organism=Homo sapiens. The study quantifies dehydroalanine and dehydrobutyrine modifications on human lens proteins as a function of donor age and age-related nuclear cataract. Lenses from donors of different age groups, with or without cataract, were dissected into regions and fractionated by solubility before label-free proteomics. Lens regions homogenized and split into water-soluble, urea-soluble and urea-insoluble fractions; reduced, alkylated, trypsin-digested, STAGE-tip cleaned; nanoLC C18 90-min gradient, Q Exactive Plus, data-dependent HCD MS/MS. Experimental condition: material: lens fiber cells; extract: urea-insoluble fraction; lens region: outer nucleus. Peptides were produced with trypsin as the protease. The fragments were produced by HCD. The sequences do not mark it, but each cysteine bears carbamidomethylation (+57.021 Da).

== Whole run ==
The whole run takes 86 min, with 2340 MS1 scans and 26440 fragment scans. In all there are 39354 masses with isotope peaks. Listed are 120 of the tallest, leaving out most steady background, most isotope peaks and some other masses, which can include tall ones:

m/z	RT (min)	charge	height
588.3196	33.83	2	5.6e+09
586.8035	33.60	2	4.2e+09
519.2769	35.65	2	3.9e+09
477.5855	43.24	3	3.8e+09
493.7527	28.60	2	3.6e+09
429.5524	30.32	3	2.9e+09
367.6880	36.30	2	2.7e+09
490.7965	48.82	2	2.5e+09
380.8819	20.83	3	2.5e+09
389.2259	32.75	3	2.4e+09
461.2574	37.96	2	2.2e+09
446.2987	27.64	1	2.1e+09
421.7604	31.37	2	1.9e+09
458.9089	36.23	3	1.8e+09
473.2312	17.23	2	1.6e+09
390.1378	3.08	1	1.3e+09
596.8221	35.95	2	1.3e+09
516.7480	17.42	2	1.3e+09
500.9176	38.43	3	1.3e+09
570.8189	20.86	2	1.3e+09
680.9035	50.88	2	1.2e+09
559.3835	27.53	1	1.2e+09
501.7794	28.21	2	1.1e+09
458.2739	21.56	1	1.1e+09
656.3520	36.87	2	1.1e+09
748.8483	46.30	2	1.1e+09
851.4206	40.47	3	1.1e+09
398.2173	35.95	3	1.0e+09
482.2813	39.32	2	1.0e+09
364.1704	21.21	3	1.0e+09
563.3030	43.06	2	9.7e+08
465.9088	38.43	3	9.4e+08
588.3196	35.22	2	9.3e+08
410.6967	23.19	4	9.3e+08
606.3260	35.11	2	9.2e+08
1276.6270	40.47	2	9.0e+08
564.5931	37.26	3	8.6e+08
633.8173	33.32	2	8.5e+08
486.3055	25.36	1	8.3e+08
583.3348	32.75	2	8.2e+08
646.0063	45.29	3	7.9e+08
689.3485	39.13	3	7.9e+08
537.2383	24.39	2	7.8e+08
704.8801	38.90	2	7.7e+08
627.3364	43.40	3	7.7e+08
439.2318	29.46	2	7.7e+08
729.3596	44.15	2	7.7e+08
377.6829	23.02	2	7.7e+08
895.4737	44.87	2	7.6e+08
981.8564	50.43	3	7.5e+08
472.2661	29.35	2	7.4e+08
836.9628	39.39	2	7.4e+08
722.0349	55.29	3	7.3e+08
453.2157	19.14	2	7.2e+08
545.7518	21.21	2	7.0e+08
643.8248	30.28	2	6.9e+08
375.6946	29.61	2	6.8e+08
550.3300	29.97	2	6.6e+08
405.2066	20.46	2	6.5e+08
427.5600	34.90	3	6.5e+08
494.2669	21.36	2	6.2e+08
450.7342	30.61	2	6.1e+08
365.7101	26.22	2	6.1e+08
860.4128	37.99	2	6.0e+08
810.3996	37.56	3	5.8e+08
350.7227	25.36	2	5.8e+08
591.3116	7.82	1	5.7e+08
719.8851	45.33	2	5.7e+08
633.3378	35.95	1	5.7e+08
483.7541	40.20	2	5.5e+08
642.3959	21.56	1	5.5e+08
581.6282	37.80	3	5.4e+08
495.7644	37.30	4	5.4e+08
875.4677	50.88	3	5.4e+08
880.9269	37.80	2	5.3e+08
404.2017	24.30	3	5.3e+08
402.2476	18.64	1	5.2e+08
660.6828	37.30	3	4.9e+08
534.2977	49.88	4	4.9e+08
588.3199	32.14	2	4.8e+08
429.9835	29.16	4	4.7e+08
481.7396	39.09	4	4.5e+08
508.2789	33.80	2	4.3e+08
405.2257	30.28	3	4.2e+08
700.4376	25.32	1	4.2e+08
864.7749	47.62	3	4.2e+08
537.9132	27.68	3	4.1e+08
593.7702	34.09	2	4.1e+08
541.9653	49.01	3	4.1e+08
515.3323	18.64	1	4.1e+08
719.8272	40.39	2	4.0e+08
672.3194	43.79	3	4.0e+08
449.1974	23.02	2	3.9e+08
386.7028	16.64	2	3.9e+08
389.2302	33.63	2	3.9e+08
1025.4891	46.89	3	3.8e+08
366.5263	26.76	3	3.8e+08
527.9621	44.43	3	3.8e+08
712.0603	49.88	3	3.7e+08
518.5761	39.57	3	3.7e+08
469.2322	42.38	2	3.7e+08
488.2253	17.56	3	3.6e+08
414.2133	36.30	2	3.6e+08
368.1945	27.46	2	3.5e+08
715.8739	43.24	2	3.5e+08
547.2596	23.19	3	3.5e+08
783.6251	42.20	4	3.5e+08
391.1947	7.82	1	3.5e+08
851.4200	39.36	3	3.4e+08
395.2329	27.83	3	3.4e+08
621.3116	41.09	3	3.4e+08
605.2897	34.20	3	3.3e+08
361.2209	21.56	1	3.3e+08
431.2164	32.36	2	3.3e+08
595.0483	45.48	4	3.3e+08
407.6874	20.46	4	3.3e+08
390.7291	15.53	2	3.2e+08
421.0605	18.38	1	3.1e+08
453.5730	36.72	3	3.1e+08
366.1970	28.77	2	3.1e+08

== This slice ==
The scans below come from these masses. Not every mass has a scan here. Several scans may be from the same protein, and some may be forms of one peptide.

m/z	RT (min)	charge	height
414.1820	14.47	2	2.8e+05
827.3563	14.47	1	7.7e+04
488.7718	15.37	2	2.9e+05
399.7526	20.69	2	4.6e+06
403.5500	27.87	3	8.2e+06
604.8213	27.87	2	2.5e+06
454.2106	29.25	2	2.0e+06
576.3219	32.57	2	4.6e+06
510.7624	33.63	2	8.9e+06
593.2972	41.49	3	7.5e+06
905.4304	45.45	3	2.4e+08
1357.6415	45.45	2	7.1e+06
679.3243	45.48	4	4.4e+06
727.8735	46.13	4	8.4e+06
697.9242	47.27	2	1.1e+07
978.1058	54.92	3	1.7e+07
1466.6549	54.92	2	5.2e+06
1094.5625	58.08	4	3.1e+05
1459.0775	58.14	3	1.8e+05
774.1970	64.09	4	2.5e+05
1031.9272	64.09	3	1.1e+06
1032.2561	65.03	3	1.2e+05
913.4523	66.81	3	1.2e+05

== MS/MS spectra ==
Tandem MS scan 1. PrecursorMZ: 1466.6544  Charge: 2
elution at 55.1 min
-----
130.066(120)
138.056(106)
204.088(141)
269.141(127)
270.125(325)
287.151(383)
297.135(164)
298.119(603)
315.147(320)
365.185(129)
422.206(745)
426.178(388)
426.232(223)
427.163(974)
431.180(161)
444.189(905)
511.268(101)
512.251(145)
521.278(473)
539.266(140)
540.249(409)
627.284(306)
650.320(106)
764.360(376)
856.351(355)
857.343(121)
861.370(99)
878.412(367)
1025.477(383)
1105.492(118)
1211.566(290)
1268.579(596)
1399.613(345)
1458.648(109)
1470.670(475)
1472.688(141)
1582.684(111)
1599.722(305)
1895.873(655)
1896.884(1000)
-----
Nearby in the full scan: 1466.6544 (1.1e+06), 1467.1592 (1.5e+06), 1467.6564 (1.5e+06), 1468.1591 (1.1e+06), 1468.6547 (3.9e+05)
Shortlist:
1. QWEISDDYPSLQAMGWFNNEVGSMK (confidence 99%)
Protein: Beta-crystallin A3 (CRYBA1, P05813)
Peak labels: 365.185 (y3) | 422.206 (y4) | 521.278 (y5) | 650.320 (y6) | 764.360 (y7) | 878.412 (y8) | 1025.477 (y9) | 1211.566 (y10) | 1268.579 (y11) | 1399.613 (y12) | 1470.670 (y13) | 1895.873 (y17) | 315.147 (b2) | 444.189 (b3) | 861.370 (y8-NH3) | 297.135 (b2-H2O) | 298.119 (b2-NH3) | 426.178 (b3-H2O) | 427.163 (b3-NH3) | 539.266 (b4-H2O) | 540.249 (b4-NH3) | 627.284 (b5-NH3) | 856.351 (b7-H2O) | 857.343 (b7-NH3) | 287.151 (a2) | 431.180 (internal ISDD) | 1896.884 (y17 isotope)

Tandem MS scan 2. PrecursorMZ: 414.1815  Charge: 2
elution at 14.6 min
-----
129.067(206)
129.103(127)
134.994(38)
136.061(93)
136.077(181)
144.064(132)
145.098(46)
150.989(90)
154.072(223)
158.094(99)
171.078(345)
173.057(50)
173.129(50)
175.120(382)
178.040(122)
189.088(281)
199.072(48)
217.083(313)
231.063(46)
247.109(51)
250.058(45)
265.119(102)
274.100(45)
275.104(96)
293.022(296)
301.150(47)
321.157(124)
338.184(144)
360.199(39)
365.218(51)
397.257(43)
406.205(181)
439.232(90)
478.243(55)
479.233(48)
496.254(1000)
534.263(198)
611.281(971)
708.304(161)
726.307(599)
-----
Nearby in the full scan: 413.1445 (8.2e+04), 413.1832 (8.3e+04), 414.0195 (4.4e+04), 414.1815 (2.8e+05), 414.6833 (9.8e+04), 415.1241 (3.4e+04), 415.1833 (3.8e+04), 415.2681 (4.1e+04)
Shortlist:
1. TDN(+0.98)GTYR (confidence 99%)
Protein: Cell adhesion molecule 2 (CADM2, Q8N3J6) (or a close relative)
Peak labels: 175.120 (y1) | 338.184 (y2) | 439.232 (y3) | 496.254 (y4) | 611.281 (y5) | 726.307 (y6) | 217.083 (b2) | 158.094 (y1-NH3) | 321.157 (y2-NH3) | 478.243 (y4-H2O) | 708.304 (y6-H2O) | 199.072 (b2-H2O) | 189.088 (a2) | 173.057 (internal N(+0.98)G) | 231.063 (internal DN(+0.98)) | 247.109 (internal TY-H2O) | 265.119 (internal TY) | 136.077 (immonium Y)

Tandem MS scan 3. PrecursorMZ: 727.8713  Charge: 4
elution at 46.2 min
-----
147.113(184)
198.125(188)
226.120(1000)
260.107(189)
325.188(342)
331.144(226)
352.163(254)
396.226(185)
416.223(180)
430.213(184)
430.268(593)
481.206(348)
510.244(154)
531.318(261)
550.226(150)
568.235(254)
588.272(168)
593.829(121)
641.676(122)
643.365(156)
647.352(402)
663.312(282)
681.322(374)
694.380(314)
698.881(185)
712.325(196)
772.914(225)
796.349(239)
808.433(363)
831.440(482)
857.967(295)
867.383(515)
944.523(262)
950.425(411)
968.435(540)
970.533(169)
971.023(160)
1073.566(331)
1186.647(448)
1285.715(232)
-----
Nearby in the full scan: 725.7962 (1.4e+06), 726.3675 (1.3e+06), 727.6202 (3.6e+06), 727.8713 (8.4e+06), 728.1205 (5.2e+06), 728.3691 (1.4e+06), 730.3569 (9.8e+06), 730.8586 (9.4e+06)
Shortlist:
1. VDHESLN(+0.98)ATPQVAMQVLEIHYTPSVK isolated at M+1 (confidence 85%)
2. something else (confidence 15%)
Protein: Cell adhesion molecule 2 (CADM2, Q8N3J6)
Peak labels: 147.113 (y1) | 430.268 (y4) | 531.318 (y5) | 694.380 (y6) | 831.440 (y7) | 416.223 (y7++) | 944.523 (y8) | 1073.566 (y9) | 1186.647 (y10) | 593.829 (y10++) | 396.226 (y10+++) | 1285.715 (y11) | 643.365 (y11++) | 772.914 (y13++) | 808.433 (y14++) | 857.967 (y15++) | 647.352 (y17+++) | 352.163 (b3) | 481.206 (b4) | 568.235 (b5) | 681.322 (b6) | 796.349 (b7) | 867.383 (b8) | 968.435 (b9) | 698.881 (y12-NH3++) | 550.226 (b5-H2O) | 663.312 (b6-H2O) | 950.425 (b9-H2O) | 588.272 (b11-H2O++) | 198.125 (internal PQ-CO) | 226.120 (internal PQ) | 260.107 (internal MQ) | 325.188 (internal PQV) | 331.144 (internal AMQ) | 430.213 (internal QVAM)

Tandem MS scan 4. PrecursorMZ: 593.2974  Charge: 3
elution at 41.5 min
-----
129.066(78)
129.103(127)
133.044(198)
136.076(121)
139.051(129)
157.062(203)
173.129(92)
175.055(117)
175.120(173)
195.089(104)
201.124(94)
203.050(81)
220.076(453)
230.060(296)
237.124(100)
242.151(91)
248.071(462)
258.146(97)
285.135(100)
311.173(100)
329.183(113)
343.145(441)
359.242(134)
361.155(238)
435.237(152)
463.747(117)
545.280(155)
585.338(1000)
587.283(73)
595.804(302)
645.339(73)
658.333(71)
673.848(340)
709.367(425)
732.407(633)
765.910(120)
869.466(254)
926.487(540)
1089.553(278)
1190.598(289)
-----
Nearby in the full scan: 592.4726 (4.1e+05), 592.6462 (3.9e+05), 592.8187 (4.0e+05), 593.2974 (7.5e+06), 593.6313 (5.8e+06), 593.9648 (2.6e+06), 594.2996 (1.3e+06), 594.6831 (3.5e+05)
Shortlist:
1. CSIAGVTYGHFPELAR (confidence 99%)
Protein: Phospholipid-transporting ATPase IB (ATP8A2, Q9NTI2)
Peak labels: 175.120 (y1) | 359.242 (y3) | 585.338 (y5) | 732.407 (y6) | 869.466 (y7) | 435.237 (y7++) | 926.487 (y8) | 463.747 (y8++) | 1089.553 (y9) | 545.280 (y9++) | 1190.598 (y10) | 595.804 (y10++) | 645.339 (y11++) | 673.848 (y12++) | 709.367 (y13++) | 765.910 (y14++) | 248.071 (b2) | 361.155 (b3) | 230.060 (b2-H2O) | 343.145 (b3-H2O) | 133.044 (a1) | 220.076 (a2) | 129.066 (internal AG) | 173.129 (internal SI-CO) | 195.089 (internal GH) | 201.124 (internal SI) | 242.151 (internal IAG) | 258.146 (internal GVT) | 285.135 (internal HF) | 329.183 (internal SIAG) | 136.076 (immonium Y)

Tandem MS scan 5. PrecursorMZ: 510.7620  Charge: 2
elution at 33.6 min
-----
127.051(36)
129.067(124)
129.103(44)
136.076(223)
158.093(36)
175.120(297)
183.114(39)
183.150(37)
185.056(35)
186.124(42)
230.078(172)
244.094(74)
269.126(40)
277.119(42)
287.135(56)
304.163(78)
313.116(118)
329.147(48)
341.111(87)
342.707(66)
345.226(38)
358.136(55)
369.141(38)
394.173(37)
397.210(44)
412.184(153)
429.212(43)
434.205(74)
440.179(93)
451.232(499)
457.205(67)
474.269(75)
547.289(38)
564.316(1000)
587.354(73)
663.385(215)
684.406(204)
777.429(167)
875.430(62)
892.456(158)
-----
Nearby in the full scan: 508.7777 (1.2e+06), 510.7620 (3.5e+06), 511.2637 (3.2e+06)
Shortlist:
1. GADNVIFER (confidence 99%)
Protein: Phospholipid-transporting ATPase IB (ATP8A2, Q9NTI2)
Peak labels: 175.120 (y1) | 304.163 (y2) | 451.232 (y3) | 564.316 (y4) | 663.385 (y5) | 777.429 (y6) | 892.456 (y7) | 129.067 (b2) | 244.094 (b3) | 358.136 (b4) | 457.205 (b5) | 158.093 (y1-NH3) | 287.135 (y2-NH3) | 434.205 (y3-NH3) | 547.289 (y4-NH3) | 875.430 (y7-NH3) | 341.111 (b4-NH3) | 440.179 (b5-NH3) | 429.212 (a5) | 230.078 (internal DN) | 277.119 (internal FE) | 329.147 (internal DNV) | 474.269 (internal NVIF)

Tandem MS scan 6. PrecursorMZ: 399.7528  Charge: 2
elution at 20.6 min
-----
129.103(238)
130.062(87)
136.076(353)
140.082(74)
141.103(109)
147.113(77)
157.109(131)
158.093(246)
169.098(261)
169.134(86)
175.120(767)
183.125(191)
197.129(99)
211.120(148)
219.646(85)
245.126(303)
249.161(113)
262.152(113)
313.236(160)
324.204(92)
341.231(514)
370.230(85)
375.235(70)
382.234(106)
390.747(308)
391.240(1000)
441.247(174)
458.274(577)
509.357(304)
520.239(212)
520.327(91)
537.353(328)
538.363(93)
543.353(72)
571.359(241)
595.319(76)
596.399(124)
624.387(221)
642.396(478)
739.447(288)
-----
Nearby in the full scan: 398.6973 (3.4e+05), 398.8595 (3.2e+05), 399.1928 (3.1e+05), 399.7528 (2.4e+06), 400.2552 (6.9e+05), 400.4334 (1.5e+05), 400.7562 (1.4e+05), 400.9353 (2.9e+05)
Shortlist:
1. RIAPVSR (confidence 50%)
2. RIAVPSR (confidence 20%)
3. something else (confidence 30%)
Peak labels (top candidate): 175.120 (y1) | 262.152 (y2) | 458.274 (y4) | 642.396 (y6) | 341.231 (b3) | 219.646 (b4++) | 537.353 (b5) | 624.387 (b6) | 157.109 (y1-H2O) | 158.093 (y1-NH3) | 245.126 (y2-NH3) | 441.247 (y4-NH3) | 324.204 (b3-NH3) | 520.327 (b5-NH3) | 313.236 (a3) | 509.357 (a5) | 390.747 (precursor-H2O++) | 391.240 (precursor-NH3++) | 141.103 (internal AP-CO) | 169.098 (internal AP) | 169.134 (internal PV-CO) | 197.129 (internal PV)

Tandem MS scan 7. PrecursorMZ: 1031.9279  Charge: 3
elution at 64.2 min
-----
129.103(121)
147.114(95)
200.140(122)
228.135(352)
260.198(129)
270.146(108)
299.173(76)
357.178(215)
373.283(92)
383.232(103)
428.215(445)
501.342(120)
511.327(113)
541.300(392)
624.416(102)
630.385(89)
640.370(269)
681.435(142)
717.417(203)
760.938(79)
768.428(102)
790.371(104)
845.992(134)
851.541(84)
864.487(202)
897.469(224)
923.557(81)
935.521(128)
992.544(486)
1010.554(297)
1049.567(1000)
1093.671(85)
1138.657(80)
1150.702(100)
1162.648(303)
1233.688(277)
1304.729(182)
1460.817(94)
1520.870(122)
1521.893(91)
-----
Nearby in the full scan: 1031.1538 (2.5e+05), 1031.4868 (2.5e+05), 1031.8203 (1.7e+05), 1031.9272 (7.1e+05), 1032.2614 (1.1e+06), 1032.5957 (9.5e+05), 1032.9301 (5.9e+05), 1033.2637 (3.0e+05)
Shortlist:
1. NLEAIVQEIKPTALIGVAAIGGAFSEQILK (confidence 99%)
Protein: NADP-dependent malic enzyme (ME1, P48163)
Peak labels: 147.114 (y1) | 260.198 (y2) | 373.283 (y3) | 501.342 (y4) | 630.385 (y5) | 717.417 (y6) | 864.487 (y7) | 935.521 (y8) | 992.544 (y9) | 1049.567 (y10) | 1162.648 (y11) | 1233.688 (y12) | 1304.729 (y13) | 1460.817 (y15) | 228.135 (b2) | 357.178 (b3) | 428.215 (b4) | 541.300 (b5) | 640.370 (b6) | 768.428 (b7) | 897.469 (b8) | 1010.554 (b9) | 1138.657 (b10) | 1520.870 (b14) | 760.938 (b14++) | 845.992 (b16++) | 129.103 (y1-H2O) | 200.140 (a2) | 270.146 (internal PTA) | 299.173 (internal GVAA) | 383.232 (internal PTAL)

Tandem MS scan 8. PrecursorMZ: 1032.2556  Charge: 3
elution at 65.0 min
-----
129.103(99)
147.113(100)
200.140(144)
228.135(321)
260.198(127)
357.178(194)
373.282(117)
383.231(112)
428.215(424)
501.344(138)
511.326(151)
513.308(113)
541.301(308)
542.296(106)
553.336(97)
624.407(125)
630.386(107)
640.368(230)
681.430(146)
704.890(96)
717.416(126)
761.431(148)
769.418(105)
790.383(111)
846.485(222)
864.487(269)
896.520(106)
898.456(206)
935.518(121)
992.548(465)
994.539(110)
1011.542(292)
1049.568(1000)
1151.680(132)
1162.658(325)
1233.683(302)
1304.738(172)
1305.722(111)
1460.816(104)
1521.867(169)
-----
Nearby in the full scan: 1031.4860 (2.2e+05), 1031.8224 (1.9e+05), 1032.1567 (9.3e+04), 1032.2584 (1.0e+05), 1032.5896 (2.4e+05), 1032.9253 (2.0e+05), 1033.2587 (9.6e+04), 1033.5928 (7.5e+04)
Compared with scan 7, this peptide measures about 0.98 Da heavier. Recurring here: scan 7's y7, y8, y9, y10, y11, y12, y13 and y15. Shifted by that mass, divided by the ion's charge: scan 7's b7 to 769.418, b8 to 898.456, b9 to 1011.542, b14 to 1521.867, b14++ to 761.431.
Shortlist:
1. NLEAIVQ(+0.98)EIKPTALIGVAAIGGAFSEQILK (confidence 98%)
Protein: NADP-dependent malic enzyme (ME1, P48163)
Peak labels: 147.113 (y1) | 260.198 (y2) | 373.282 (y3) | 501.344 (y4) | 630.386 (y5) | 717.416 (y6) | 864.487 (y7) | 935.518 (y8) | 992.548 (y9) | 1049.568 (y10) | 1162.658 (y11) | 1233.683 (y12) | 1304.738 (y13) | 1460.816 (y15) | 228.135 (b2) | 357.178 (b3) | 428.215 (b4) | 541.301 (b5) | 640.368 (b6) | 769.418 (b7) | 898.456 (b8) | 1011.542 (b9) | 704.890 (b13++) | 1521.867 (b14) | 761.431 (b14++) | 846.485 (b16++) | 129.103 (y1-H2O) | 200.140 (a2) | 513.308 (a5) | 383.231 (internal PTAL) | 553.336 (internal PTALIG)

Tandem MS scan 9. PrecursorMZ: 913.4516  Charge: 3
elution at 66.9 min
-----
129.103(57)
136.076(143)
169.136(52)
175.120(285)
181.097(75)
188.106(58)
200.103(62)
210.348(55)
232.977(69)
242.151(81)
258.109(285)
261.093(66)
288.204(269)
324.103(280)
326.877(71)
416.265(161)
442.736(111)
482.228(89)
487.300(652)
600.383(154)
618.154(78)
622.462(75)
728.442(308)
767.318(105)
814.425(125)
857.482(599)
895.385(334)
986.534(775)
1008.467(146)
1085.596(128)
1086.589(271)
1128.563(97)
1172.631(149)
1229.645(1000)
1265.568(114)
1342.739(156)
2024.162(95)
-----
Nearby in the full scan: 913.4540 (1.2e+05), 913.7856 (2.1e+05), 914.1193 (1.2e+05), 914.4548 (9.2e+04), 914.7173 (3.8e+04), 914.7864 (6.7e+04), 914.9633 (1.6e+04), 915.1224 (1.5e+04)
Shortlist:
1. YCMQLAQIQEMIGSVEEQLAQLR (confidence 99%)
Protein: Keratin, type I cytoskeletal 14 (KRT14, P02533) (or a close relative), a common contaminant
Peak labels: 175.120 (y1) | 288.204 (y2) | 416.265 (y3) | 487.300 (y4) | 600.383 (y5) | 728.442 (y6) | 857.482 (y7) | 986.534 (y8) | 1085.596 (y9) | 1172.631 (y10) | 1229.645 (y11) | 1342.739 (y12) | 324.103 (b2) | 767.318 (b6) | 895.385 (b7) | 1008.467 (b8) | 1265.568 (b10) | 200.103 (internal AQ) | 242.151 (internal QL) | 258.109 (internal QE) | 261.093 (internal EM) | 136.076 (immonium Y)

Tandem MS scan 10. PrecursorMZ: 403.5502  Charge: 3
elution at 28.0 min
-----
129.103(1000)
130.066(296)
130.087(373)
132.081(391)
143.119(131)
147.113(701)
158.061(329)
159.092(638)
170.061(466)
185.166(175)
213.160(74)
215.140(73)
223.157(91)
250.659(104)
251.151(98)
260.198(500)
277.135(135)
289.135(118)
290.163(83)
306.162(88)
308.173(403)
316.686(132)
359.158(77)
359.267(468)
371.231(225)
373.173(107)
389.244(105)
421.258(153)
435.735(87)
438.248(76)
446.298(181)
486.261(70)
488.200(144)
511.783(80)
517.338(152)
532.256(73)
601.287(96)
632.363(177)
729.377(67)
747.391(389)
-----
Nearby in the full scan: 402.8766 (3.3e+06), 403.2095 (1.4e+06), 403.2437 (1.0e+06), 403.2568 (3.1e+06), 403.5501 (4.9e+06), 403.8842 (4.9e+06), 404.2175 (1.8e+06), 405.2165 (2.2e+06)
Shortlist:
1. WFKN(+0.98)DKEIK (confidence 99%)
Protein: Cell adhesion molecule 2 (CADM2, Q8N3J6)
Peak labels: 147.113 (y1) | 260.198 (y2) | 389.244 (y3) | 517.338 (y4) | 632.363 (y5) | 316.686 (y5++) | 747.391 (y6) | 438.248 (y7++) | 511.783 (y8++) | 129.103 (y1-H2O) | 130.087 (y1-NH3) | 371.231 (y3-H2O) | 250.659 (y4-NH3++) | 308.173 (y5-NH3++) | 729.377 (y6-H2O) | 306.162 (a2) | 359.158 (internal KN(+0.98)D) | 373.173 (internal DKE) | 486.261 (internal DKEI) | 488.200 (internal N(+0.98)DKE) | 159.092 (immonium W)

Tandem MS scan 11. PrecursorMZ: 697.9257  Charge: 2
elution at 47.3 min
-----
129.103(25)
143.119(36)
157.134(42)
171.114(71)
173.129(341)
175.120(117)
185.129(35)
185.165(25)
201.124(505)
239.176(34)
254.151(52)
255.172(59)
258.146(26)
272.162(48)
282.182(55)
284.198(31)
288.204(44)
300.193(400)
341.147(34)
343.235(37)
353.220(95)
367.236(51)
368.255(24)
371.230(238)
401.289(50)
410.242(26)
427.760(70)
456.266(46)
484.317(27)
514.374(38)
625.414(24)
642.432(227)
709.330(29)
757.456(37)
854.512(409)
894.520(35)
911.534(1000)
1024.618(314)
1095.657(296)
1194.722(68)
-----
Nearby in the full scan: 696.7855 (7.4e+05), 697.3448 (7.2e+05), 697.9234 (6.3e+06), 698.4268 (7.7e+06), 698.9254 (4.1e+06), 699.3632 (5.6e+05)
Shortlist:
1. SLVALGPDQILLR (confidence 99%)
Protein: Phospholipid-transporting ATPase IB (ATP8A2, Q9NTI2)
Peak labels: 175.120 (y1) | 288.204 (y2) | 401.289 (y3) | 514.374 (y4) | 642.432 (y5) | 757.456 (y6) | 854.512 (y7) | 427.760 (y7++) | 911.534 (y8) | 456.266 (y8++) | 1024.618 (y9) | 1095.657 (y10) | 1194.722 (y11) | 201.124 (b2) | 300.193 (b3) | 371.230 (b4) | 484.317 (b5) | 282.182 (b3-H2O) | 353.220 (b4-H2O) | 173.129 (a2) | 343.235 (a4) | 143.119 (internal VA-CO) | 157.134 (internal AL-CO) | 171.114 (internal VA) | 185.129 (internal AL) | 284.198 (internal LVA) | 341.147 (internal PDQ)

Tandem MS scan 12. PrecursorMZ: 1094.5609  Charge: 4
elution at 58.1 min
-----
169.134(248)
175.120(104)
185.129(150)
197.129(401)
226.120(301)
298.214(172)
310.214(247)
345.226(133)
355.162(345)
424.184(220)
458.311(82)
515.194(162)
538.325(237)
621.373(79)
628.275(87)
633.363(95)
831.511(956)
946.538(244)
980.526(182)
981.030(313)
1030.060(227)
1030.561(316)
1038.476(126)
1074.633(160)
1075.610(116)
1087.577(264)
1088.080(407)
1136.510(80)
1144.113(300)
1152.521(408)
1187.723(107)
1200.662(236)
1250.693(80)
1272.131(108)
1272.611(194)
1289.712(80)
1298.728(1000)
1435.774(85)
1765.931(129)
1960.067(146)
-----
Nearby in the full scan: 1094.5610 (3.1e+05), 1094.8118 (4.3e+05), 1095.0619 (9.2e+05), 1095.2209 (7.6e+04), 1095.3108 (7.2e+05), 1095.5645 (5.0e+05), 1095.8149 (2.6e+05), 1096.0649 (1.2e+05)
Shortlist:
1. LALYTACGGMNPQECLPVILDVGTENEELLKDPLYIGLR (confidence 99%)
Protein: NADP-dependent malic enzyme (ME1, P48163)
Peak labels: 175.120 (y1) | 345.226 (y3) | 458.311 (y4) | 621.373 (y5) | 831.511 (y7) | 946.538 (y8) | 1074.633 (y9) | 1187.723 (y10) | 980.526 (y17++) | 1030.060 (y18++) | 1087.577 (y19++) | 1144.113 (y20++) | 1200.662 (y21++) | 1298.728 (y23++) | 185.129 (b2) | 298.214 (b3) | 633.363 (b6) | 1038.476 (b10) | 1152.521 (b11) | 1289.712 (y23-H2O++) | 169.134 (internal PV-CO) | 197.129 (internal PV) | 226.120 (internal PQ) | 310.214 (internal LPV) | 355.162 (internal PQE) | 515.194 (internal PQEC) | 538.325 (internal PVILD) | 628.275 (internal PQECL) | 981.030 (y17++ isotope) | 1030.561 (y18++ isotope) | 1088.080 (y19++ isotope)

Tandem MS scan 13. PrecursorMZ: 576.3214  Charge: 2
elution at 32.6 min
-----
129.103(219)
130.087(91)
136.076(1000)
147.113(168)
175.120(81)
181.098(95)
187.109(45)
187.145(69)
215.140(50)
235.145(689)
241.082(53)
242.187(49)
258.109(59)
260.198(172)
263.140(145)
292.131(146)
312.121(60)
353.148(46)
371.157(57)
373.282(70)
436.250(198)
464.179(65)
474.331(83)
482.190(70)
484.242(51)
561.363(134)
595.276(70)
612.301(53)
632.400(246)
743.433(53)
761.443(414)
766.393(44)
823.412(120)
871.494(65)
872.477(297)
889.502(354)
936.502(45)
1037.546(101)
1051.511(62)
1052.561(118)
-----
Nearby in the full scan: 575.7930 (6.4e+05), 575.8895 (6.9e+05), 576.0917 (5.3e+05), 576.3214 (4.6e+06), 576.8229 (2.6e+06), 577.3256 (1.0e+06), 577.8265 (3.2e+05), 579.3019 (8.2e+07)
Shortlist:
1. VYQEASTILK (confidence 99%)
Protein: Phospholipid-transporting ATPase IB (ATP8A2, Q9NTI2)
Peak labels: 147.113 (y1) | 260.198 (y2) | 373.282 (y3) | 474.331 (y4) | 561.363 (y5) | 632.400 (y6) | 761.443 (y7) | 889.502 (y8) | 1052.561 (y9) | 263.140 (b2) | 129.103 (y1-H2O) | 130.087 (y1-NH3) | 242.187 (y2-H2O) | 743.433 (y7-H2O) | 871.494 (y8-H2O) | 872.477 (y8-NH3) | 436.250 (y8-H2O++) | 235.145 (a2) | 187.145 (internal TI-CO) | 215.140 (internal TI) | 258.109 (internal QE) | 292.131 (internal YQ) | 136.076 (immonium Y)

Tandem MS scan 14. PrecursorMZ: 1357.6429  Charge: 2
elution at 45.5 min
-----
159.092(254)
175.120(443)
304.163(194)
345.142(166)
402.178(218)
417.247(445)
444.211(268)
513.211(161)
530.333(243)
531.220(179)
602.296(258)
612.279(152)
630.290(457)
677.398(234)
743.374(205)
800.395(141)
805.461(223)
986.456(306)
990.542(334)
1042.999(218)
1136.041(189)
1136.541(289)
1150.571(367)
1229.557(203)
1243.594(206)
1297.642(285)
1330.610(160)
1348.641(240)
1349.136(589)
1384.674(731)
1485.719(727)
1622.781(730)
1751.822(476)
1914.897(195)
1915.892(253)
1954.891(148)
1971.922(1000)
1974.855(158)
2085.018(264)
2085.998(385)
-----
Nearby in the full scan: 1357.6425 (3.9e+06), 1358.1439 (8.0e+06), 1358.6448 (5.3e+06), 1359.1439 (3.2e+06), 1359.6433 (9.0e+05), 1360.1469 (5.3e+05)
Shortlist:
1. VESGAWIGYEHTSFCGQQFILER (confidence 99%)
Protein: Beta-crystallin A3 (CRYBA1, P05813)
Peak labels: 175.120 (y1) | 304.163 (y2) | 417.247 (y3) | 530.333 (y4) | 677.398 (y5) | 805.461 (y6) | 990.542 (y8) | 1150.571 (y9) | 1297.642 (y10) | 1384.674 (y11) | 1485.719 (y12) | 1622.781 (y13) | 1751.822 (y14) | 1914.897 (y15) | 1971.922 (y16) | 986.456 (y16++) | 1042.999 (y17++) | 1136.041 (y18++) | 1243.594 (y21++) | 444.211 (b5) | 630.290 (b6) | 743.374 (b7) | 800.395 (b8) | 1229.557 (b11) | 1330.610 (b12) | 1954.891 (y16-NH3) | 612.279 (b6-H2O) | 602.296 (a6) | 1348.641 (precursor-H2O++) | 1349.136 (precursor-NH3++) | 345.142 (internal ESGA) | 402.178 (internal SGAW) | 531.220 (internal YEHT) | 159.092 (immonium W) | 1136.541 (y18++ isotope) | 1915.892 (y15 isotope)

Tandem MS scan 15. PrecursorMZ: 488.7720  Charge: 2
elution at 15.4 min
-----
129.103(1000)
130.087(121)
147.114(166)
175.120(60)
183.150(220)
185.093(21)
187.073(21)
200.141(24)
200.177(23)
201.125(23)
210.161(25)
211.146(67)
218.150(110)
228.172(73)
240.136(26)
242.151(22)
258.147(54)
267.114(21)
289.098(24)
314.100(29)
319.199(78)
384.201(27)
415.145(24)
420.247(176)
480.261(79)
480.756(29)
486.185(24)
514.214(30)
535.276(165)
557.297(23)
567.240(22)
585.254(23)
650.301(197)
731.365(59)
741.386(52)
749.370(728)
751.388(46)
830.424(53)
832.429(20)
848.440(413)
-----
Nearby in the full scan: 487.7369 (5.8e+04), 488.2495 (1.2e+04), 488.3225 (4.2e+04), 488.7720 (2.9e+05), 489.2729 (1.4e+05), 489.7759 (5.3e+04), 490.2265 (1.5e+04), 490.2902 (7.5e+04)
Shortlist:
1. KVVDN(+0.98)TTAK (confidence 99%)
Protein: Ras-related protein Rab-1B (RAB1B, Q9H0U4) (or a close relative)
Peak labels: 147.114 (y1) | 218.150 (y2) | 319.199 (y3) | 420.247 (y4) | 535.276 (y5) | 650.301 (y6) | 749.370 (y7) | 848.440 (y8) | 228.172 (b2) | 557.297 (b5) | 830.424 (b8) | 129.103 (y1-H2O) | 130.087 (y1-NH3) | 200.141 (y2-H2O) | 201.125 (y2-NH3) | 731.365 (y7-H2O) | 210.161 (b2-H2O) | 211.146 (b2-NH3) | 741.386 (b7-H2O) | 200.177 (a2) | 480.261 (precursor-NH3++)

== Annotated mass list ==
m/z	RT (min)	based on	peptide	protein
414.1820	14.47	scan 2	TDN(+0.98)GTYR	CADM2 (or a close relative)
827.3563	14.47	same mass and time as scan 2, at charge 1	TDN(+0.98)GTYR	CADM2 (or a close relative)
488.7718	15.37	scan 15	KVVDN(+0.98)TTAK	RAB1B (or a close relative)
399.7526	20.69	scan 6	RIAPVSR (uncertain)	-
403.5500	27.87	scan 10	WFKN(+0.98)DKEIK	CADM2
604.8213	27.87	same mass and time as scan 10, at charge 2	WFKN(+0.98)DKEIK	CADM2
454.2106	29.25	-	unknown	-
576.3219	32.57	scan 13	VYQEASTILK	ATP8A2
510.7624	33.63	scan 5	GADNVIFER	ATP8A2
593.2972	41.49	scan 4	CSIAGVTYGHFPELAR	ATP8A2
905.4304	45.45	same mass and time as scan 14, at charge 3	VESGAWIGYEHTSFCGQQFILER	CRYBA1
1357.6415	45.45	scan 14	VESGAWIGYEHTSFCGQQFILER	CRYBA1
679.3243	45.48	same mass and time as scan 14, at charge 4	VESGAWIGYEHTSFCGQQFILER	CRYBA1
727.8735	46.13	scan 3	VDHESLN(+0.98)ATPQVAMQVLEIHYTPSVK isolated at M+1	CADM2
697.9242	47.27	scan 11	SLVALGPDQILLR	ATP8A2
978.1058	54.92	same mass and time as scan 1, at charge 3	QWEISDDYPSLQAMGWFNNEVGSMK	CRYBA1
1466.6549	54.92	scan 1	QWEISDDYPSLQAMGWFNNEVGSMK	CRYBA1
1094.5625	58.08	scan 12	LALYTACGGMNPQECLPVILDVGTENEELLKDPLYIGLR	ME1
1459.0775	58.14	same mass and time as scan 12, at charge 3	LALYTACGGMNPQECLPVILDVGTENEELLKDPLYIGLR	ME1
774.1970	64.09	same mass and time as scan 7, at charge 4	NLEAIVQEIKPTALIGVAAIGGAFSEQILK	ME1
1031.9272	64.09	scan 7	NLEAIVQEIKPTALIGVAAIGGAFSEQILK	ME1
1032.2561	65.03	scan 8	NLEAIVQ(+0.98)EIKPTALIGVAAIGGAFSEQILK	ME1
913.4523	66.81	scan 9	YCMQLAQIQEMIGSVEEQLAQLR	KRT14 (or a close relative), a contaminant

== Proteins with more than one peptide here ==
- Scans 1 and 14: 2 peptides of Beta-crystallin A3 (CRYBA1, P05813). These scans cover residues 68-90 and 138-162 of its 215 residues.
- Scans 2, 3 and 10: 3 peptides of Cell adhesion molecule 2 (CADM2, Q8N3J6). These scans cover residues 159-167, 205-230 and 289-295 of its 435 residues. 1 of the peptides could also come from a close relative.
- Scans 4, 5, 11 and 13: 4 peptides of Phospholipid-transporting ATPase IB (ATP8A2, Q9NTI2). These scans cover residues 260-272, 443-458, 593-601 and 645-654 of its 1188 residues.
- Scans 7, 8 and 12: 2 peptides of NADP-dependent malic enzyme (ME1, P48163). These scans cover residues 174-212 and 363-392 of its 572 residues.